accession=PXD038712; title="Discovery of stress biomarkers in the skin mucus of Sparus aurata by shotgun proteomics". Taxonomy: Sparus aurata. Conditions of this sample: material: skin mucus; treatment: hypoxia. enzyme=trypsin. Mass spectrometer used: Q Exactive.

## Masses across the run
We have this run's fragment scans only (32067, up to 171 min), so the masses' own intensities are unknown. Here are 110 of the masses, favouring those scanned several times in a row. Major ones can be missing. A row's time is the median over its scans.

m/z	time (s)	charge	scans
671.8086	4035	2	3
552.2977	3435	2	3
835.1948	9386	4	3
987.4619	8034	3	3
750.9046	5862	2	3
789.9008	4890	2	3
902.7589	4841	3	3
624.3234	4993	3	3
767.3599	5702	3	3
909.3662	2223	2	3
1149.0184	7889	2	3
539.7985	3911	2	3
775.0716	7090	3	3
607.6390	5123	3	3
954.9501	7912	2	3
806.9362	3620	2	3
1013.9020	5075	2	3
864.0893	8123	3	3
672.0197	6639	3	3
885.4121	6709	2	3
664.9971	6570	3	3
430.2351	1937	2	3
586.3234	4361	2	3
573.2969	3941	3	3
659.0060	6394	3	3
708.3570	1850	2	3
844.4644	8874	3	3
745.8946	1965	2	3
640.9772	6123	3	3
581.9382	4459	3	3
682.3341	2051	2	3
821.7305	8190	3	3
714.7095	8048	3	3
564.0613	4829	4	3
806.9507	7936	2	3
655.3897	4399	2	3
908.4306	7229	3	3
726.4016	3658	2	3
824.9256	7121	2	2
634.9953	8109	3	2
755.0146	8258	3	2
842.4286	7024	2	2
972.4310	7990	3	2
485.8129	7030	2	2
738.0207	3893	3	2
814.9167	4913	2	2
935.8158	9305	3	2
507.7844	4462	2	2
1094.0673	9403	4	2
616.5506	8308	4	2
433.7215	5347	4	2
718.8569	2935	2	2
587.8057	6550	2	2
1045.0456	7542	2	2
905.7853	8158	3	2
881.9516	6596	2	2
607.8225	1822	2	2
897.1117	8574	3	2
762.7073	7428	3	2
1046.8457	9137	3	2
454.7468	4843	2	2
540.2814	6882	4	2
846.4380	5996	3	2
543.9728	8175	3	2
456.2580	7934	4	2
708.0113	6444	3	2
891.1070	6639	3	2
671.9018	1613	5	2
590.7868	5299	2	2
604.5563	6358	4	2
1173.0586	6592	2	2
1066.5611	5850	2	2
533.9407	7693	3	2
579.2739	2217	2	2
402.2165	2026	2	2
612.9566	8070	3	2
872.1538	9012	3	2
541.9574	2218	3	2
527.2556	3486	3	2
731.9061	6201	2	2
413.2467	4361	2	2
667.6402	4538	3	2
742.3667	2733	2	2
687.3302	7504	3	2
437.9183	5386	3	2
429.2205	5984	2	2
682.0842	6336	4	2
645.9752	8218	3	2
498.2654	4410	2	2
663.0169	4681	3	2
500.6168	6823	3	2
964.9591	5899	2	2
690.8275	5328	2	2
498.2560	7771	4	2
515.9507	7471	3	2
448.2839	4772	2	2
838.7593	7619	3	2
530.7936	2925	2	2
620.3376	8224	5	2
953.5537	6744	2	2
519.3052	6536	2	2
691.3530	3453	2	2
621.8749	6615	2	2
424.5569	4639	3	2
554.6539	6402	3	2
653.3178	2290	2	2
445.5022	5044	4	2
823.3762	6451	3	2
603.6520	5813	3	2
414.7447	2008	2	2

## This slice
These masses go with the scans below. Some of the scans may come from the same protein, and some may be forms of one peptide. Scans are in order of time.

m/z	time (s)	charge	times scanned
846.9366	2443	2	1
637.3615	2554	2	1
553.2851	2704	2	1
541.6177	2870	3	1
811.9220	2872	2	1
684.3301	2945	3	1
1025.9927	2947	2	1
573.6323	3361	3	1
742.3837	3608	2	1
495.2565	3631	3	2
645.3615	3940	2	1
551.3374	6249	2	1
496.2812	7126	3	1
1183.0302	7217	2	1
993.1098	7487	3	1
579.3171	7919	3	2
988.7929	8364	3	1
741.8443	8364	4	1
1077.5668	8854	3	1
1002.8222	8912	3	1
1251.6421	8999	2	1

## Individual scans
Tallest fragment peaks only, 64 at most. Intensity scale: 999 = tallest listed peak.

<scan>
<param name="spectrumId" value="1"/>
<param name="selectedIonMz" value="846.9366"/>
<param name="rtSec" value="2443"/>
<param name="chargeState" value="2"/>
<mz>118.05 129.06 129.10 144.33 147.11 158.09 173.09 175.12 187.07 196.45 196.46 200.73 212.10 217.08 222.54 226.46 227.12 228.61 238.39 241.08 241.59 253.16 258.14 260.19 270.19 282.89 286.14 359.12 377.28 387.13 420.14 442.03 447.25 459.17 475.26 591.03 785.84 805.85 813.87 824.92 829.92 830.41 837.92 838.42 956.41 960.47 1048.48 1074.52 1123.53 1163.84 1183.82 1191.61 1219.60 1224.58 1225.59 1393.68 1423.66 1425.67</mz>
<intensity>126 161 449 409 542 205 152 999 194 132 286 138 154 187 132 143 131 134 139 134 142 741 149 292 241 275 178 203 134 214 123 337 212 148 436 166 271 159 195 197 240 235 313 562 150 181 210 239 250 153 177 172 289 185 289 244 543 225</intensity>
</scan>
Suggested sequence: LRAQTYDLQESNVR, probability 0.90
Source protein: Septin (SEPTIN10, A0A671WK05)
Fragment ions: y1+ = 175.12, y4+ = 475.26, y8+ = 960.47, y9+ = 1123.53, y10+ = 1224.58, y12+ = 1423.66, b2+ = 270.19, y1-NH3+ = 158.09, b2-NH3+ = 253.16, b7-H2O+ = 830.41, parent-H2O++ = 837.92, parent-NH3++ = 838.42

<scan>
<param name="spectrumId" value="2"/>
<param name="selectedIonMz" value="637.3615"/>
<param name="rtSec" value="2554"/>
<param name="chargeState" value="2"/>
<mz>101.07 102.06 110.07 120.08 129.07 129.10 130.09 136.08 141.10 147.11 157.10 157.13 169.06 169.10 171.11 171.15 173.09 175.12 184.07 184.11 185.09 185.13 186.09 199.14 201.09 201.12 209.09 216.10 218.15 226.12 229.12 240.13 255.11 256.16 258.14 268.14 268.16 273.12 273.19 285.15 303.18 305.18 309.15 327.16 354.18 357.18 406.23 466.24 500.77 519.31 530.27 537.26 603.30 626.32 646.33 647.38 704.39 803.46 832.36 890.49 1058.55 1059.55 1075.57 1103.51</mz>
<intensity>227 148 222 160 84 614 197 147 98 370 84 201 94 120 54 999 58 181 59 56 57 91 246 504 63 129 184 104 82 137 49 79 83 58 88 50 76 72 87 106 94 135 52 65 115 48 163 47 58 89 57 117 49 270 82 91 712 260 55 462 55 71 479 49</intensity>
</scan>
Suggested sequence: VVGQSVGGALTSAK, probability 0.99
Source protein: AVL9 homolog (S. cerevisiase) (AVL9, A0A671YAQ2)
Fragment ions: y1+ = 147.11, y2+ = 218.15, y3+ = 305.18, y4+ = 406.23, y5+ = 519.31, y7+ = 647.38, y8+ = 704.39, y9+ = 803.46, y10+ = 890.49, y12+ = 1075.57, b2+ = 199.14, b3+ = 256.16, y1-H2O+ = 129.10, y1-NH3+ = 130.09, y2-NH3+ = 201.12, y11-H2O++ = 500.77, y12-NH3+ = 1058.55, a2+ = 171.15, internal GA = 129.07, internal VG = 157.10, internal AL-CO = 157.13, internal AL = 185.13, internal GQ = 186.09, internal QS = 216.10, internal GQS-H2O = 255.11, internal GQS = 273.12, internal VGQ = 285.15, Q immonium = 101.07, y12-NH3+ isotope = 1059.55

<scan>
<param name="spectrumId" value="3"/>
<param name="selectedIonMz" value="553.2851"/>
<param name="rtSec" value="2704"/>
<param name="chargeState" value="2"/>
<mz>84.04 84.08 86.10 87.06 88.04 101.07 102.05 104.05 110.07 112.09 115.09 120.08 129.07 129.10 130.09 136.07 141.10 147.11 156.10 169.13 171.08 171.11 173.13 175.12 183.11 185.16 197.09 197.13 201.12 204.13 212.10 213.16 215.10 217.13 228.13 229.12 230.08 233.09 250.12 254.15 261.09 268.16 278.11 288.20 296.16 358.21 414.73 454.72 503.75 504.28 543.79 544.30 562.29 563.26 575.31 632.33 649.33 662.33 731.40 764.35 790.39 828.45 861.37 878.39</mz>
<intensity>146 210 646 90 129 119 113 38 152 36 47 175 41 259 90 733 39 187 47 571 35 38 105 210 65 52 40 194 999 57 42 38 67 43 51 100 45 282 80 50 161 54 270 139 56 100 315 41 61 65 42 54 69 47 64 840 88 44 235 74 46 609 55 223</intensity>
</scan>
Suggested sequence: YNPVGASELR, probability 0.99
Source protein: AMP deaminase (AMPD3, A0A671TUS2)
Fragment ions: y1+ = 175.12, y2+ = 288.20, y4+ = 504.28, y5+ = 575.31, y6+ = 632.33, y7+ = 731.40, y8+ = 828.45, y8++ = 414.73, b2+ = 278.11, b2-NH3+ = 261.09, a2+ = 250.12, internal GA-CO = 101.07, internal GA = 129.07, internal PV-CO = 169.13, internal PV = 197.13, internal NP = 212.10, internal VGA = 228.13, internal PVG = 254.15, E-H2O immonium = 84.04, L/I immonium = 86.10, N immonium = 87.06, E immonium = 102.05, R-NH3 immonium = 112.09, Y immonium = 136.07
Likely also present: DINDSFGPNK [z=2] - y1+ = 147.11, b2+ = 229.12, y3+ = 358.21, y5+ = 562.29, y6+ = 649.33, y7+ = 764.35, y8+ = 878.39

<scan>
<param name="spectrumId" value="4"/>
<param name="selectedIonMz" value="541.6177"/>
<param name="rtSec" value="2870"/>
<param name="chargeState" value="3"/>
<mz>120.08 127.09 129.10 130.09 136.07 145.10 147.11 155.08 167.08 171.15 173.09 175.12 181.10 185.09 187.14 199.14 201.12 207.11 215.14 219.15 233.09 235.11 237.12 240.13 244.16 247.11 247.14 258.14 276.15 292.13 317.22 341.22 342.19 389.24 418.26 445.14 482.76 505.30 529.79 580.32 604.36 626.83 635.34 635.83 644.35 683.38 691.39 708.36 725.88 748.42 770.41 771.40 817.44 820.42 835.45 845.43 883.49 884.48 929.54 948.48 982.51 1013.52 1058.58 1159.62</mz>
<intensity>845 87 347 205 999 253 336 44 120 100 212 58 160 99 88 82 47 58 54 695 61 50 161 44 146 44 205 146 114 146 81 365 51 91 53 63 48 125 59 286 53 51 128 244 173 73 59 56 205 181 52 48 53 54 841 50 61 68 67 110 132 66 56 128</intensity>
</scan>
Suggested sequence: ATYQTEADRVVLEK, probability 0.99
Source protein: AMP deaminase (AMPD3, A0A671TUS2)
Fragment ions: y1+ = 147.11, y2+ = 276.15, y3+ = 389.24, y8+ = 929.54, y9+ = 1058.58, y9++ = 529.79, y10+ = 1159.62, y10++ = 580.32, y11++ = 644.35, y12++ = 725.88, b2+ = 173.09, y1-H2O+ = 129.10, y1-NH3+ = 130.09, y2-H2O+ = 258.14, y11-H2O++ = 635.34, y11-NH3++ = 635.83, b2-H2O+ = 155.08, a2+ = 145.10, Y immonium = 136.07
Likely also present: VFSGSVSTGLK [z=2] - b2+ = 247.14, y3+ = 317.22, y4+ = 418.26, y5+ = 505.30, y6+ = 604.36, y7+ = 691.39, y8+ = 748.42, y9+ = 835.45, y10+ = 982.51

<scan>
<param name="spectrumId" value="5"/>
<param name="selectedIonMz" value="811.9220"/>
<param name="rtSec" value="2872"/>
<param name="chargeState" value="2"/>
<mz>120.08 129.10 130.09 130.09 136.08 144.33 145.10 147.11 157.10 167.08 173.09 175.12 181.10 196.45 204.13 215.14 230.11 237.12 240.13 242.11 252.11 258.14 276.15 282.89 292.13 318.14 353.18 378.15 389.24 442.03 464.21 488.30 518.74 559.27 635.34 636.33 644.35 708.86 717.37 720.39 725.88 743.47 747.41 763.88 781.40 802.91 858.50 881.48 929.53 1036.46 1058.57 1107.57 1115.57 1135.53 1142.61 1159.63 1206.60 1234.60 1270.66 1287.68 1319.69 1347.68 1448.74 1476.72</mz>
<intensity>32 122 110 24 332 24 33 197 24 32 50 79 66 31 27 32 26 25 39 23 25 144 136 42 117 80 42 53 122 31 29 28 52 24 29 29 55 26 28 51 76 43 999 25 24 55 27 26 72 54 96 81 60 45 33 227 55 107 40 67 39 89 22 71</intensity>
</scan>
The same neutral mass as scan 4, in a different charge state and at about the same time. The peaks in common include that scan's y1+, y2+, y3+, y8+, y9+, y10+, y11++ and y12++.
Suggested sequence: ATYQTEADRVVLEK, probability 0.99
Source protein: AMP deaminase (AMPD3, A0A671TUS2)
Fragment ions: y1+ = 147.11, y2+ = 276.15, y3+ = 389.24, y4+ = 488.30, y6+ = 743.47, y7+ = 858.50, y8+ = 929.53, y9+ = 1058.57, y10+ = 1159.63, y11+ = 1287.68, y11++ = 644.35, y12++ = 725.88, b2+ = 173.09, b4+ = 464.21, b9+ = 1036.46, b9++ = 518.74, b10+ = 1135.53, b11+ = 1234.60, b12+ = 1347.68, b13+ = 1476.72, y1-H2O+ = 129.10, y1-NH3+ = 130.09, y2-H2O+ = 258.14, y10-NH3+ = 1142.61, y11-NH3+ = 1270.66, y11-H2O++ = 635.34, b3-H2O+ = 318.14, b10-H2O++ = 559.27, a2+ = 145.10, a11+ = 1206.60, a12+ = 1319.69, a13+ = 1448.74, parent-H2O++ = 802.91, internal QT = 230.11, internal YQ = 292.13, Y immonium = 136.08

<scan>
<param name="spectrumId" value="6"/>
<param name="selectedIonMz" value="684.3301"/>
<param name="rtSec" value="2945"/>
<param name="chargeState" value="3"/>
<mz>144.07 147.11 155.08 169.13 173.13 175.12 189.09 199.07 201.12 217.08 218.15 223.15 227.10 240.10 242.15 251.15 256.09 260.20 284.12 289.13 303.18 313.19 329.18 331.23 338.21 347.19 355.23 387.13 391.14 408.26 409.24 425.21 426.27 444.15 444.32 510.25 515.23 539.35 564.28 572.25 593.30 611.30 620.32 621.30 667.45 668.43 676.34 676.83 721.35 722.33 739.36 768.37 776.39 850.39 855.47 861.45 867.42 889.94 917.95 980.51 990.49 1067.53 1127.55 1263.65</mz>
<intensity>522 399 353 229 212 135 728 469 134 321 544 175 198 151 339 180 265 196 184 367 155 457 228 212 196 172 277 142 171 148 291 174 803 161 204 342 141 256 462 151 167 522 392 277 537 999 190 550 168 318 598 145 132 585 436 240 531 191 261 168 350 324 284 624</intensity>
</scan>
Suggested sequence: DTGPEC[+57.0215]KPVSLQQTYEAK, probability 0.99
Source protein: Septin (SEPTIN10, A0A671WK05)
Fragment ions: y1+ = 147.11, y2+ = 218.15, y3+ = 347.19, y4+ = 510.25, y5+ = 611.30, y6+ = 739.36, y7+ = 867.42, y8+ = 980.51, y9+ = 1067.53, y11+ = 1263.65, y13++ = 776.39, y16++ = 917.95, b2+ = 217.08, y2-NH3+ = 201.12, y3-H2O+ = 329.18, y5-H2O+ = 593.30, y6-H2O+ = 721.35, y6-NH3+ = 722.33, y7-NH3+ = 850.39, y7-H2O++ = 425.21, b2-H2O+ = 199.07, b3-H2O+ = 256.09, a2+ = 189.09, internal GP = 155.08, internal PE = 227.10, internal LQ = 242.15, internal GPE = 284.12, internal C[+57.0215]K = 289.13, internal PEC[+57.0215] = 387.13, internal GPEC[+57.0215] = 444.15, internal PEC[+57.0215]K = 515.23

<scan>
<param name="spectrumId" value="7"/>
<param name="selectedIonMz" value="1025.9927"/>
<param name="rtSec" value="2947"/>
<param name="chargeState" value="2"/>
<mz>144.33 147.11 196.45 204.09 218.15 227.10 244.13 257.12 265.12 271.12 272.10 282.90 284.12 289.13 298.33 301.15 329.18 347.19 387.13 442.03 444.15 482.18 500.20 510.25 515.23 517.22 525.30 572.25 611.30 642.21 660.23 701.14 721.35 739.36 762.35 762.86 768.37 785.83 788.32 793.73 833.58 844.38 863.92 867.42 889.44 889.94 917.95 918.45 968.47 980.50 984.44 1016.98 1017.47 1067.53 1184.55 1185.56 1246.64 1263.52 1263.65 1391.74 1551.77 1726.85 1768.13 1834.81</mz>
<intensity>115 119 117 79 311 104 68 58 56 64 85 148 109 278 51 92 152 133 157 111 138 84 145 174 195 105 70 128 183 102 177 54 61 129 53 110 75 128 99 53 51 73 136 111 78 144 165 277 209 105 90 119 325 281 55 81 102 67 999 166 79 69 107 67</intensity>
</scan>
Same neutral mass as scan 6, in a different charge state and at about the same time. The peaks in common include that scan's y4+, y5+, y6+, y7+, y8+, y9+, y11+ and y16++.
Suggested sequence: DTGPEC[+57.0215]KPVSLQQTYEAK, probability 0.99
Source protein: Septin (SEPTIN10, A0A671WK05)
Fragment ions: y1+ = 147.11, y2+ = 218.15, y3+ = 347.19, y4+ = 510.25, y5+ = 611.30, y6+ = 739.36, y7+ = 867.42, y8+ = 980.50, y9+ = 1067.53, y11+ = 1263.65, y12+ = 1391.74, y13+ = 1551.77, y15++ = 889.44, y16++ = 917.95, y17++ = 968.47, b5+ = 500.20, b6+ = 660.23, b7+ = 788.32, b9+ = 984.44, b11+ = 1184.55, y3-H2O+ = 329.18, y6-H2O+ = 721.35, b5-H2O+ = 482.18, b6-H2O+ = 642.21, b14-H2O++ = 762.35, b15-NH3++ = 844.38, parent-H2O++ = 1016.98, parent-NH3++ = 1017.47, internal PE = 227.10, internal QQ = 257.12, internal TY = 265.12, internal GPE = 284.12, internal C[+57.0215]K = 289.13, internal PEC[+57.0215] = 387.13, internal GPEC[+57.0215] = 444.15, internal PEC[+57.0215]K = 515.23, internal PVSLQ = 525.30, y15++ isotope = 889.94, y16++ isotope = 918.45, b11+ isotope = 1185.56

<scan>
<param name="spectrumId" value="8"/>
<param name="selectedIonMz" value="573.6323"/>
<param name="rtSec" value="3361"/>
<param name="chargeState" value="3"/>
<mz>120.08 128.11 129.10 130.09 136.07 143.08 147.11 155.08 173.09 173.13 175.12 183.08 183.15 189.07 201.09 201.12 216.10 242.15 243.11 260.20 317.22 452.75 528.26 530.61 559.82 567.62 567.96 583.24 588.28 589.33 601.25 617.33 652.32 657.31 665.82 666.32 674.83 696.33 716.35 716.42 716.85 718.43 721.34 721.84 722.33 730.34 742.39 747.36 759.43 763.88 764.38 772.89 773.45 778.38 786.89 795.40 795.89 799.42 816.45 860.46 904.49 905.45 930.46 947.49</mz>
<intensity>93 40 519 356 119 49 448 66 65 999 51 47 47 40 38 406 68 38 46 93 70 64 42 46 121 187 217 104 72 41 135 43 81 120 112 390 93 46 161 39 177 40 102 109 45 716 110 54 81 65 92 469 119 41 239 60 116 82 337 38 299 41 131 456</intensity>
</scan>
Suggested sequence: EAERDLQGRFEQLK, probability 0.99
Source protein: Septin (SEPTIN10, A0A671WK05)
Fragment ions: y1+ = 147.11, y2+ = 260.20, y9++ = 559.82, y10++ = 617.33, y13+++ = 530.61, b2+ = 201.09, b5+ = 601.25, b9++ = 528.26, b11++ = 666.32, b12++ = 730.34, b13++ = 786.89, y1-H2O+ = 129.10, y1-NH3+ = 130.09, y7-NH3+ = 860.46, b2-H2O+ = 183.08, b5-H2O+ = 583.24, b6-H2O+ = 696.33, b11-H2O++ = 657.31, b12-H2O++ = 721.34, b12-NH3++ = 721.84, b13-NH3++ = 778.38, a2+ = 173.09, parent-H2O+++ = 567.62, parent-NH3+++ = 567.96, F immonium = 120.08

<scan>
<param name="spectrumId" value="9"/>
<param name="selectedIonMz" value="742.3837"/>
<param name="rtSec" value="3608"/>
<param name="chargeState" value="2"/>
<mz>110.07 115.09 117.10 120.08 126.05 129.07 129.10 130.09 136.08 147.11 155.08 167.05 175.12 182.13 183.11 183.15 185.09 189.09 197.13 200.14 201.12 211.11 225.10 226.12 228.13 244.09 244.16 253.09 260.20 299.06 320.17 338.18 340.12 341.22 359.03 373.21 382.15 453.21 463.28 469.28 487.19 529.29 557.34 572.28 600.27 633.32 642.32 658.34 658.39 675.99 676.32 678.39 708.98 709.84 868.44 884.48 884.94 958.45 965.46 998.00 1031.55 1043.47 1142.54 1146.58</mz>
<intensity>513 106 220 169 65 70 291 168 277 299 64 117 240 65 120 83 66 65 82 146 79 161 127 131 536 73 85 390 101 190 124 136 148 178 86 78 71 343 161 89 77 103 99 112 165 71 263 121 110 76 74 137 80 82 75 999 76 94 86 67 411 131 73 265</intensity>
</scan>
Suggested sequence: LSHDFPETPVSVR, probability 0.99
Source protein: Death associated protein 1b (DAPL1, A0A671YTY3)
Fragment ions: y1+ = 175.12, y5+ = 557.34, y6+ = 658.39, y8+ = 884.48, y9+ = 1031.55, y10+ = 1146.58, y11++ = 642.32, b2+ = 201.12, b3+ = 338.18, b4+ = 453.21, b5+ = 600.27, y11-H2O++ = 633.32, b2-H2O+ = 183.11, b3-H2O+ = 320.17, a5+ = 572.28, internal SHD = 340.12, internal SHDF = 487.19, H immonium = 110.07, F immonium = 120.08

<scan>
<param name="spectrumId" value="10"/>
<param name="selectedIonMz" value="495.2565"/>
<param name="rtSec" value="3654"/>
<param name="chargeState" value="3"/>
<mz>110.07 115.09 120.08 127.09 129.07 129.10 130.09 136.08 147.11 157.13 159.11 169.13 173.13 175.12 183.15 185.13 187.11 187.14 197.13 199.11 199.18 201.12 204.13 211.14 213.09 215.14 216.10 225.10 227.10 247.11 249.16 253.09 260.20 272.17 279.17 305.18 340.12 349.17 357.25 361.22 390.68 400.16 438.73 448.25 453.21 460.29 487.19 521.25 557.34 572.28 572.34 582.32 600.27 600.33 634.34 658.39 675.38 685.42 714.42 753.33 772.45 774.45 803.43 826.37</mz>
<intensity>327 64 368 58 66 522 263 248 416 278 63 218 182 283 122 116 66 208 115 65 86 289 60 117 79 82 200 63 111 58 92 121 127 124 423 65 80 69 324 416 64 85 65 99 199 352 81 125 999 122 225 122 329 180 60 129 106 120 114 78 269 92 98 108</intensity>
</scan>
Same neutral mass as scan 9, in a different charge state. The peaks in common include that scan's b2+, b4+, b5+, y1+, y5+ and y6+.
Suggested sequence: LSHDFPETPVSVR, probability 0.99
Source protein: Death associated protein 1b (DAPL1, A0A671YTY3)
Fragment ions: y1+ = 175.12, y3+ = 361.22, y4+ = 460.29, y5+ = 557.34, y5++ = 279.17, y6+ = 658.39, b2+ = 201.12, b4+ = 453.21, b5+ = 600.27, b6++ = 349.17, b7+ = 826.37, a2+ = 173.13, a5+ = 572.28, internal SHD = 340.12, internal HDF = 400.16, internal SHDF = 487.19, H immonium = 110.07, F immonium = 120.08

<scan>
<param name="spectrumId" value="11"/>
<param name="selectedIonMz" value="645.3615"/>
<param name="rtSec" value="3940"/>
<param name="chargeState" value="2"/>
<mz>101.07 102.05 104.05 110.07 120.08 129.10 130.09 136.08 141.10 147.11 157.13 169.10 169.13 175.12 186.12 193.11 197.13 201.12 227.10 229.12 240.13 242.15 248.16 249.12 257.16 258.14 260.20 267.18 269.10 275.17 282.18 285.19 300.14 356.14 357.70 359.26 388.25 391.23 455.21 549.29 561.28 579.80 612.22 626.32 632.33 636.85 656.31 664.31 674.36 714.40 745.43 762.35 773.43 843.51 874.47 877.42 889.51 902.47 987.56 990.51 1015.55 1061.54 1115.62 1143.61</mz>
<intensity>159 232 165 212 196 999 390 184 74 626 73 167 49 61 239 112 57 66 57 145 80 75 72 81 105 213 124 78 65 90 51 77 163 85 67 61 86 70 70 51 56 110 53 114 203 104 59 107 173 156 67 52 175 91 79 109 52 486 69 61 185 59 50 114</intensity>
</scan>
Suggested sequence: RQEFLVELQK, probability 0.99
Source protein: Septin (SEPTIN10, A0A671WK05)
Fragment ions: y1+ = 147.11, y2+ = 275.17, y3+ = 388.25, b4+ = 561.28, b5+ = 674.36, b6+ = 773.43, b7+ = 902.47, b8+ = 1015.55, b9+ = 1143.61, y1-H2O+ = 129.10, y1-NH3+ = 130.09, y2-H2O+ = 257.16, y2-NH3+ = 258.14, a6+ = 745.43, a7+ = 874.47, a8+ = 987.56, a9+ = 1115.62, parent-NH3++ = 636.85, Q immonium = 101.07, E immonium = 102.05, F immonium = 120.08

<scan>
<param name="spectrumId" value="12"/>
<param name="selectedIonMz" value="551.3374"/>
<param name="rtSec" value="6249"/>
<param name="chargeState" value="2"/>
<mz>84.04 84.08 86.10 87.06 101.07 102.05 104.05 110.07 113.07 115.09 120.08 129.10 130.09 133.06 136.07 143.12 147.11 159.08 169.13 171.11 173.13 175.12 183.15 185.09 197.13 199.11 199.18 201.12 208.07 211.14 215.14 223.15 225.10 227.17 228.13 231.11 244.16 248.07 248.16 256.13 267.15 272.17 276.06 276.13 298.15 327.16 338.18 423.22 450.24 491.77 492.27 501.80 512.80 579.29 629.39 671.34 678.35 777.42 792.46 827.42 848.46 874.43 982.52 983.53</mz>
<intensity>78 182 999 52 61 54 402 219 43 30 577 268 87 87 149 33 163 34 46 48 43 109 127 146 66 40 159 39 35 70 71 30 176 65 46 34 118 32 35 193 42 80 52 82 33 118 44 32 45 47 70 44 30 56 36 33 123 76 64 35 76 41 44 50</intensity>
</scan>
Suggested sequence: VPLYGLLQAK, probability 0.99
Source protein: AVL9 homolog (S. cerevisiase) (AVL9, A0A671YAQ2)
Fragment ions: y1+ = 147.11, y6+ = 629.39, y7+ = 792.46, y9++ = 501.80, b2+ = 197.13, y1-H2O+ = 129.10, y1-NH3+ = 130.09, y2-NH3+ = 201.12, a2+ = 169.13, Q-NH3 immonium = 84.04, K-NH3 immonium = 84.08, L/I immonium = 86.10, Q immonium = 101.07, Y immonium = 136.07

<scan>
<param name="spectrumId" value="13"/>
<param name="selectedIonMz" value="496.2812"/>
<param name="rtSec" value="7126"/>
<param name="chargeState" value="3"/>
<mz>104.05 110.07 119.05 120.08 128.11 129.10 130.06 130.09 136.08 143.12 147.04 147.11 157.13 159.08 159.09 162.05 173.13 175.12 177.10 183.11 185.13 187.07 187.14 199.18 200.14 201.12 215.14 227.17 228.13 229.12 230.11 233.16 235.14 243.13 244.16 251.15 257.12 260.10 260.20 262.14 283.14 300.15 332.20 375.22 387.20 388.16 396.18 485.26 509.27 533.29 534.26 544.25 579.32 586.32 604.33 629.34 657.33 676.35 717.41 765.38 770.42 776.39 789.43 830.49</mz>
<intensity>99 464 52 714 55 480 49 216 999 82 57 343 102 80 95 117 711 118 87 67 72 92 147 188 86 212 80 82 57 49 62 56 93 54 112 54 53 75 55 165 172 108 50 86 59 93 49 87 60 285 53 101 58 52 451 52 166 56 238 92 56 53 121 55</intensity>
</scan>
Suggested sequence: MQQVGILLAGTLDK, probability 0.99
Source protein: Death associated protein 1b (DAPL1, A0A671YTY3)
Fragment ions: y1+ = 147.11, y2+ = 262.14, y3+ = 375.22, y5+ = 533.29, y6+ = 604.33, y7+ = 717.41, y8+ = 830.49, b2+ = 260.10, b3+ = 388.16, b5+ = 544.25, b6+ = 657.33, b7+ = 770.42, y1-H2O+ = 129.10, y1-NH3+ = 130.09, y6-H2O+ = 586.32, a6+ = 629.34, internal AGT = 230.11, M immonium = 104.05

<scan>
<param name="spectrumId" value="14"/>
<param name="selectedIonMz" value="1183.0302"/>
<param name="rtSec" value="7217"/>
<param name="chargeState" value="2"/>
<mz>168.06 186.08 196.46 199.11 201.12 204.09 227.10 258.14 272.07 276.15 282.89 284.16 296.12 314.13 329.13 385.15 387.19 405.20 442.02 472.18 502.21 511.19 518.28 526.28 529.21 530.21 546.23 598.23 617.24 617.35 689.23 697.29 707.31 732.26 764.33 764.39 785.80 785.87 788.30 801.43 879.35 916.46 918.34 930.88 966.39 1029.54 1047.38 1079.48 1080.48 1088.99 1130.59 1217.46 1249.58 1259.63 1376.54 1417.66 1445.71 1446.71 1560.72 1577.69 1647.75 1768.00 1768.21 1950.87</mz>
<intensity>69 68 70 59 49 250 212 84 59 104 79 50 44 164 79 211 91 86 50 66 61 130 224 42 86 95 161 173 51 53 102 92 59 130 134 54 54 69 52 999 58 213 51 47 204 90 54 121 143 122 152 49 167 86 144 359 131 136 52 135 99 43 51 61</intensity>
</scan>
Suggested sequence: TSPESSESDWETLDPSVLEEK, probability 0.99
Source protein: AVL9 homolog (S. cerevisiase) (AVL9, A0A671YAQ2)
Fragment ions: y2+ = 276.15, y3+ = 405.20, y4+ = 518.28, y5+ = 617.35, y7+ = 801.43, y8+ = 916.46, y9+ = 1029.54, y10+ = 1130.59, y11+ = 1259.63, y12+ = 1445.71, y13+ = 1560.72, y14+ = 1647.75, y17+ = 1950.87, y19++ = 1088.99, b5+ = 502.21, y3-H2O+ = 387.19, y19-NH3++ = 1080.48, b11-H2O+ = 1217.46, a3+ = 258.14, internal PSV = 284.16, internal SPE-H2O = 296.12, internal SPE = 314.13, internal PSVLE = 526.28, internal PESSE = 530.21, internal PESSES = 617.24, y12+ isotope = 1446.71

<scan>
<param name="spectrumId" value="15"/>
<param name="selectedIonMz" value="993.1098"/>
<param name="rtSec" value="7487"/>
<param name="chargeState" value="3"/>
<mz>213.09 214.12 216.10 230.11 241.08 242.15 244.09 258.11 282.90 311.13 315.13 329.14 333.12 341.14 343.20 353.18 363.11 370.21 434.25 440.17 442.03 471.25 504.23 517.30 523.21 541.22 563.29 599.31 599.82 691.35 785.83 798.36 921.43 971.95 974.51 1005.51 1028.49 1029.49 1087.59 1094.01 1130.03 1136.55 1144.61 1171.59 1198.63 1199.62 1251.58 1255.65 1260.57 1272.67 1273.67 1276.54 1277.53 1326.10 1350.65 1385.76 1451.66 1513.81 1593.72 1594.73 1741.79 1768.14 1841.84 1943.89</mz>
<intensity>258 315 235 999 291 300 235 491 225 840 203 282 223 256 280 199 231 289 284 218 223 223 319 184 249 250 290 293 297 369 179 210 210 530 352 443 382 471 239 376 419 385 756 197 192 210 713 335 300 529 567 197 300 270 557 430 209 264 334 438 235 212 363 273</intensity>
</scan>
Suggested sequence: EAQETC[+57.0215]AMLTTFNEVDMSNIQEMRK picked at isotope +1, probability 0.98
Source protein: Dihydrolipoyllysine-residue succinyltransferase component of 2-oxoglutarate dehydrogenase complex, mitochondrial (DLST, A0A671V2Q1)
Fragment ions: y3+ = 434.25, y4+ = 563.29, y5+ = 691.35, y8+ = 1005.51, y9+ = 1136.55, y10+ = 1251.58, y11+ = 1350.65, y13+ = 1593.72, y15+ = 1841.84, y15++ = 921.43, y16++ = 971.95, y17++ = 1028.49, y18++ = 1094.01, b3+ = 329.14, b3-H2O+ = 311.13, b4-H2O+ = 440.17, b5-H2O+ = 541.22, internal TC[+57.0215]A = 333.12, internal C[+57.0215]AM = 363.11, y13+ isotope = 1594.73

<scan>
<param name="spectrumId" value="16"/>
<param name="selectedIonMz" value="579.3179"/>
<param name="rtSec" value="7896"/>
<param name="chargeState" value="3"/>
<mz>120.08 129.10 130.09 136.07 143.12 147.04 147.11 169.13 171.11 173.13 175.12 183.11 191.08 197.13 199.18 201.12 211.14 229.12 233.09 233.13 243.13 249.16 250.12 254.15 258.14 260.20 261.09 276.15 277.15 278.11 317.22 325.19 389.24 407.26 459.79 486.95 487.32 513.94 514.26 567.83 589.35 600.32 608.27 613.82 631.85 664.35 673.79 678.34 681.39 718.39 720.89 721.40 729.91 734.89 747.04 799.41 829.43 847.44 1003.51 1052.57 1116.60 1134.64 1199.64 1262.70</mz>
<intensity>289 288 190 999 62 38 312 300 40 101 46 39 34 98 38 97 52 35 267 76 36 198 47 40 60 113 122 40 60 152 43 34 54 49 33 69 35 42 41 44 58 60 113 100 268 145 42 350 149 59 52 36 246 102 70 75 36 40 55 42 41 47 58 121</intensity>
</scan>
Against scan 3, the neutral mass is about 630.38 Da heavier. Recurring here: scan 3's b2+. Shifted by that mass, divided by the ion's charge: that scan's y4+ to 1134.64 (y9+ here), y6+ to 1262.70 (y11+ here), y8++ to 729.91 (y13++ here).
Suggested sequence: YNPVGASELREIFLK, probability 0.99
Source protein: AMP deaminase (AMPD3, A0A671TUS2)
Fragment ions: y1+ = 147.11, y2+ = 260.20, y3+ = 407.26, y7++ = 459.79, y9+ = 1134.64, y9++ = 567.83, y11+ = 1262.70, y11++ = 631.85, y12++ = 681.39, y13++ = 729.91, y13+++ = 486.95, b2+ = 278.11, y1-H2O+ = 129.10, y1-NH3+ = 130.09, y13-NH3++ = 721.40, b2-NH3+ = 261.09, a2+ = 250.12, internal PV-CO = 169.13, internal PV = 197.13, internal EL = 243.13, internal PVG = 254.15, internal PVGA = 325.19, F immonium = 120.08, Y immonium = 136.07

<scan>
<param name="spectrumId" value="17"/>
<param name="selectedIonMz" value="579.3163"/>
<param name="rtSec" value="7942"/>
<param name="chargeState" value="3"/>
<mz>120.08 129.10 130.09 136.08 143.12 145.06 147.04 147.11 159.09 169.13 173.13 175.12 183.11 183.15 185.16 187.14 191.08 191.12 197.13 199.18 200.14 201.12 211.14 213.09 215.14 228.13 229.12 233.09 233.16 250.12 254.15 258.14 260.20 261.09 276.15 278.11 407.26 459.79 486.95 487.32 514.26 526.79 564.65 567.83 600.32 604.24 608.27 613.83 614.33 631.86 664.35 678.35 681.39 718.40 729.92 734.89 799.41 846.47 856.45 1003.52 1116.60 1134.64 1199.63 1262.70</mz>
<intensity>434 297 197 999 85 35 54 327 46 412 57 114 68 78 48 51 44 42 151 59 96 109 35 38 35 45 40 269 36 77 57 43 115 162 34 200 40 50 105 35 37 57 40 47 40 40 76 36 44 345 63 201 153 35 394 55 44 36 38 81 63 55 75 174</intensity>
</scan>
The same precursor as scan 16. Shared peaks include scan 16's y7++, y9+, y9++, y11+, y11++, y12++, y13++ and y13+++.
Suggested sequence: YNPVGASELREIFLK, probability 0.99
Source protein: AMP deaminase (AMPD3, A0A671TUS2)
Fragment ions: y1+ = 147.11, y2+ = 260.20, y3+ = 407.26, y7++ = 459.79, y9+ = 1134.64, y9++ = 567.83, y11+ = 1262.70, y11++ = 631.86, y12++ = 681.39, y13++ = 729.92, y13+++ = 486.95, b2+ = 278.11, y1-H2O+ = 129.10, y1-NH3+ = 130.09, b2-NH3+ = 261.09, a2+ = 250.12, internal PV-CO = 169.13, internal PV = 197.13, internal VGA = 228.13, internal PVG = 254.15, F immonium = 120.08, Y immonium = 136.08

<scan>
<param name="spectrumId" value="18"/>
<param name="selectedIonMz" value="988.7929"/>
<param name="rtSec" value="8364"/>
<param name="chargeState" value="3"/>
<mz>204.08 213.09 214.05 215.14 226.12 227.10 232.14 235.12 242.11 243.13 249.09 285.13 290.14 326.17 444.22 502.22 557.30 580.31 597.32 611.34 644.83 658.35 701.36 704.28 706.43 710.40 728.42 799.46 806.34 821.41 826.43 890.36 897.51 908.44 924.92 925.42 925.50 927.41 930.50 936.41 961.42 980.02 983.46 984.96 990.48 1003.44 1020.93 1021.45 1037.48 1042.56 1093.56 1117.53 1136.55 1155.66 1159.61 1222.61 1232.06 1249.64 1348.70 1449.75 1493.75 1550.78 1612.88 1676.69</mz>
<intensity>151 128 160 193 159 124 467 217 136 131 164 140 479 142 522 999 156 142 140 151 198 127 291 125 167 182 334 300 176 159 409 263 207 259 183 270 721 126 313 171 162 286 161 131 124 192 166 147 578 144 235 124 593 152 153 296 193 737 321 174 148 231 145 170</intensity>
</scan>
Suggested sequence: ALDRLQEVPHEGPMC[+57.0215]DLLWSDPDDR, probability 0.90
Source protein: Serine/threonine-protein phosphatase (LOC115581371, A0A671UL29)
Fragment ions: y2+ = 290.14, y4+ = 502.22, y6+ = 704.28, y7+ = 890.36, y8+ = 1003.44, y14+ = 1676.69, y23+++ = 927.41, b7+ = 826.43, b8+ = 925.50, b10+ = 1159.61, b10++ = 580.31, b11++ = 644.83, b16++ = 924.92, b21++ = 1232.06, a8+ = 897.51, internal EVP = 326.17, b16++ isotope = 925.42

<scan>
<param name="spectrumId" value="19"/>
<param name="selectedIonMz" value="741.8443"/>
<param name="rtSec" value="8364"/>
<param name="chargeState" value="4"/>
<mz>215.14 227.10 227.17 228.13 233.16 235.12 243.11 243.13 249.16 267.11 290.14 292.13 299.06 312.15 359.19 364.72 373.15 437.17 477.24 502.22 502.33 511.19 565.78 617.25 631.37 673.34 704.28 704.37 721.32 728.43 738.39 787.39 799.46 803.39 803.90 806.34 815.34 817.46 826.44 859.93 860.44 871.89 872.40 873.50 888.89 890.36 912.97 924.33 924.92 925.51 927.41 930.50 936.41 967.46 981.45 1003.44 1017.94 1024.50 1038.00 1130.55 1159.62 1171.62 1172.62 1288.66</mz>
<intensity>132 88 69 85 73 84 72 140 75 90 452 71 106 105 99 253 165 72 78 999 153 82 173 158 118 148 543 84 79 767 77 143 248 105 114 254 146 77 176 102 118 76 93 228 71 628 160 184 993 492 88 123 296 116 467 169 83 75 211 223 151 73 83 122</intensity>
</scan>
Same neutral mass as scan 18, in a different charge state and at about the same time. The peaks in common include scan 18's b10+, b16++, y2+, y4+, y6+, y7+, y8+ and y23+++.
Suggested sequence: ALDRLQEVPHEGPMC[+57.0215]DLLWSDPDDR, probability 0.99
Source protein: Serine/threonine-protein phosphatase (LOC115581371, A0A671UL29)
Fragment ions: y2+ = 290.14, y4+ = 502.22, y5+ = 617.25, y6+ = 704.28, y7+ = 890.36, y8+ = 1003.44, y23+++ = 927.41, b7+ = 826.44, b8+ = 925.51, b10+ = 1159.62, b11+ = 1288.66, b12++ = 673.34, b14++ = 787.39, b16++ = 924.92, b17++ = 981.45, b18++ = 1038.00, y7-NH3++ = 437.17, internal LL = 227.17, internal PH = 235.12

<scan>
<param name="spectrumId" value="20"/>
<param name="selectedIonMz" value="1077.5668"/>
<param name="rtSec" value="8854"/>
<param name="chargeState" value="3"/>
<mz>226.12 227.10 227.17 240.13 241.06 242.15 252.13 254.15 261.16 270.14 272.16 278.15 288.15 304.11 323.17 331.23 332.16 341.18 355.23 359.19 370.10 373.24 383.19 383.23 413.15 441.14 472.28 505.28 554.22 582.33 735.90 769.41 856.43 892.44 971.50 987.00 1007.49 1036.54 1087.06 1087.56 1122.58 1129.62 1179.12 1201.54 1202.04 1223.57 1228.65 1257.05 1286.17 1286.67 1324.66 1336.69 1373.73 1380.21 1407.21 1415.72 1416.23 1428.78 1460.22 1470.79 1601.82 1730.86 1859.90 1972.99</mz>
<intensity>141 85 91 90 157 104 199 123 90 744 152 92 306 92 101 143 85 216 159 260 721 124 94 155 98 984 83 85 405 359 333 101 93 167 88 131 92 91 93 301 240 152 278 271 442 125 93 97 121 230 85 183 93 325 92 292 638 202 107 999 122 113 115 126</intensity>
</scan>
Suggested sequence: LSSIASTDVLATVLEEMPPFPERESSILAK, probability 0.99
Source protein: AP-2 complex subunit alpha (AP2A1, A0A671YC99)
Fragment ions: y3+ = 331.23, y10+ = 1129.62, y12+ = 1373.73, y13+ = 1470.79, y13++ = 735.90, y14+ = 1601.82, y15+ = 1730.86, y16+ = 1859.90, y17+ = 1972.99, y17++ = 987.00, y18++ = 1036.54, y19++ = 1087.06, y20++ = 1122.58, y21++ = 1179.12, y22++ = 1228.65, y23++ = 1286.17, y24++ = 1336.69, y25++ = 1380.21, y26++ = 1415.72, b3+ = 288.15, b5+ = 472.28, y26-NH3++ = 1407.21, b3-H2O+ = 270.14, b4-H2O+ = 383.23, b9-H2O+ = 856.43, internal PE = 227.10, internal IL = 227.17, internal SIA-H2O = 254.15, internal SIA = 272.16, internal STD = 304.11, internal SSIA = 359.19, y23++ isotope = 1286.67, y26++ isotope = 1416.23

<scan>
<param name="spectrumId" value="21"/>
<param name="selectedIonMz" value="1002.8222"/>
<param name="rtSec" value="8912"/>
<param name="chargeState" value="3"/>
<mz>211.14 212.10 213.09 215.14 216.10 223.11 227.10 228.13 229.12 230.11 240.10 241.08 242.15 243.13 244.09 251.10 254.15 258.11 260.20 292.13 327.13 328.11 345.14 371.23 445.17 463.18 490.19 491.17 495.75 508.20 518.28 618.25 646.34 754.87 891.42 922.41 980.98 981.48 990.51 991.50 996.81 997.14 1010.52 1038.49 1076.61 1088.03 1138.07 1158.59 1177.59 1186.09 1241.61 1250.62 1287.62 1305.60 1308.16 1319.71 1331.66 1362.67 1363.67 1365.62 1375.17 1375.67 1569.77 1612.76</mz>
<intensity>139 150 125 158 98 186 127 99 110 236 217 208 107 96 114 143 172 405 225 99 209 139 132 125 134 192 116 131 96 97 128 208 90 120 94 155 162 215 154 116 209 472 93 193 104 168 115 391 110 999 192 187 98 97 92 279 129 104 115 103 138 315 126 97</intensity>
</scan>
Suggested sequence: QESYQPVVDYIDRQFESYLQEELK, probability 0.90
Source protein: Septin (SEPTIN10, A0A671WK05)
Fragment ions: y2+ = 260.20, y4+ = 518.28, y5+ = 646.34, y12+ = 1569.77, y15++ = 980.98, y16++ = 1038.49, y17++ = 1088.03, y19++ = 1186.09, y21++ = 1331.66, y22++ = 1375.17, b2+ = 258.11, b3+ = 345.14, b4+ = 508.20, y3-H2O+ = 371.23, y8-H2O+ = 991.50, y19-NH3++ = 1177.59, y20-NH3++ = 1241.61, b2-H2O+ = 240.10, b2-NH3+ = 241.08, b3-H2O+ = 327.13, b3-NH3+ = 328.11, b4-H2O+ = 490.19, b4-NH3+ = 491.17, b5-H2O+ = 618.25, b11-NH3+ = 1305.60, b22-NH3++ = 1365.62, a2+ = 230.11, parent-H2O+++ = 996.81, parent-NH3+++ = 997.14, internal EL-CO = 215.14, internal SY-CO = 223.11, internal ID = 229.12, internal LQ = 242.15, internal EL = 243.13, internal SY = 251.10, internal YQ = 292.13, y15++ isotope = 981.48, y22++ isotope = 1375.67

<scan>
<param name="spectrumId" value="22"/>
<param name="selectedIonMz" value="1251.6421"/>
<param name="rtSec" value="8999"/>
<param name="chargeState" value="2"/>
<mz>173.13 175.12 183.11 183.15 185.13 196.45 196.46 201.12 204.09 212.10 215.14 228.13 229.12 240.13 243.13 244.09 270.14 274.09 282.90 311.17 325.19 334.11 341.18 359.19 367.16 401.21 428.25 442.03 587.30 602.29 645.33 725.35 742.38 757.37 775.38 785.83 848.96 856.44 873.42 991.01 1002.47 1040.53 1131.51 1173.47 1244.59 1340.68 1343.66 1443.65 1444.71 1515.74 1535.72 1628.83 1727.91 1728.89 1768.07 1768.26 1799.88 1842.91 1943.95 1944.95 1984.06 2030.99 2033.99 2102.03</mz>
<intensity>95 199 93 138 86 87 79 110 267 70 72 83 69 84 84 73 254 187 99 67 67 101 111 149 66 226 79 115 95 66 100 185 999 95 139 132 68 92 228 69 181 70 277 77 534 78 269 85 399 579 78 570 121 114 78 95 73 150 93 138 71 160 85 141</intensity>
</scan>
Relative to scan 20, the neutral mass is about 728.41 Da lighter. Shifted by that mass: that scan's y10+ to 401.21 (y3+ here), y12+ to 645.33 (y5+ here), y13+ to 742.38 (y6+ here), y14+ to 873.42 (y7+ here), y15+ to 1002.47 (y8+ here).
Suggested sequence: LSSIASTDVLATVLEEMPPFPER, probability 0.99
Source protein: AP-2 complex subunit alpha (AP2A1, A0A671YC99)
Fragment ions: y1+ = 175.12, y3+ = 401.21, y5+ = 645.33, y6+ = 742.38, y7+ = 873.42, y8+ = 1002.47, y9+ = 1131.51, y10+ = 1244.59, y11+ = 1343.66, y12+ = 1444.71, y13+ = 1515.74, y14+ = 1628.83, y16+ = 1842.91, y17+ = 1943.95, y18+ = 2030.99, y19+ = 2102.03, b2+ = 201.12, b8+ = 775.38, y6-NH3+ = 725.35, b2-H2O+ = 183.11, b3-H2O+ = 270.14, b8-H2O+ = 757.37, b9-H2O+ = 856.44, a2+ = 173.13, internal IA = 185.13, internal LE-CO = 215.14, internal LE = 243.13, internal SSIA = 359.19, y17+ isotope = 1944.95

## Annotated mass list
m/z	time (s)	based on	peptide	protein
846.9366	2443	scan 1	LRAQTYDLQESNVR	SEPTIN10
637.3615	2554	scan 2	VVGQSVGGALTSAK	AVL9
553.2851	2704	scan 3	YNPVGASELR	AMPD3
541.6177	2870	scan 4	ATYQTEADRVVLEK	AMPD3
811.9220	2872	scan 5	ATYQTEADRVVLEK	AMPD3
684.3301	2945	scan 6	DTGPEC[+57.0215]KPVSLQQTYEAK	SEPTIN10
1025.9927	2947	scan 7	DTGPEC[+57.0215]KPVSLQQTYEAK	SEPTIN10
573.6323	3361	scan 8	EAERDLQGRFEQLK	SEPTIN10
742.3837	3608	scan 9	LSHDFPETPVSVR	DAPL1
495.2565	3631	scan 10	LSHDFPETPVSVR	DAPL1
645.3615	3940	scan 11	RQEFLVELQK	SEPTIN10
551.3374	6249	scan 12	VPLYGLLQAK	AVL9
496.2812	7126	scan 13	MQQVGILLAGTLDK	DAPL1
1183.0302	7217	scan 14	TSPESSESDWETLDPSVLEEK	AVL9
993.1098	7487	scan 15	EAQETC[+57.0215]AMLTTFNEVDMSNIQEMRK picked at isotope +1	DLST
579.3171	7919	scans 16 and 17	YNPVGASELREIFLK	AMPD3
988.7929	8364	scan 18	ALDRLQEVPHEGPMC[+57.0215]DLLWSDPDDR	Serine/threonine-protein phosphatase (A0A671UL29)
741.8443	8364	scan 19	ALDRLQEVPHEGPMC[+57.0215]DLLWSDPDDR	Serine/threonine-protein phosphatase (A0A671UL29)
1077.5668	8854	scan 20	LSSIASTDVLATVLEEMPPFPERESSILAK	AP2A1
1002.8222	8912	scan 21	QESYQPVVDYIDRQFESYLQEELK	SEPTIN10
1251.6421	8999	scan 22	LSSIASTDVLATVLEEMPPFPER	AP2A1

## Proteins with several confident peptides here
- Scans 1, 6, 7, 8, 11 and 21: 5 peptides of Septin (SEPTIN10, A0A671WK05). These scans cover residues 81-94, 112-135, 310-337 and 359-372 of its 431 residues.
- Scans 2, 12 and 14: 3 peptides of AVL9 homolog (S. cerevisiase) (AVL9, A0A671YAQ2). These scans cover residues 163-172, 338-358 and 620-633 of its 660 residues.
- Scans 3, 4, 5, 16 and 17: 3 peptides of AMP deaminase (AMPD3, A0A671TUS2). These scans cover residues 341-354 and 399-413 of its 782 residues.
- Scans 9, 10 and 13: 2 peptides of Death associated protein 1b (DAPL1, A0A671YTY3). These scans cover residues 65-91 of its 116 residues.
- Scans 20 and 22: 2 peptides of AP-2 complex subunit alpha (AP2A1, A0A671YC99). These scans cover residues 586-615 of its 989 residues.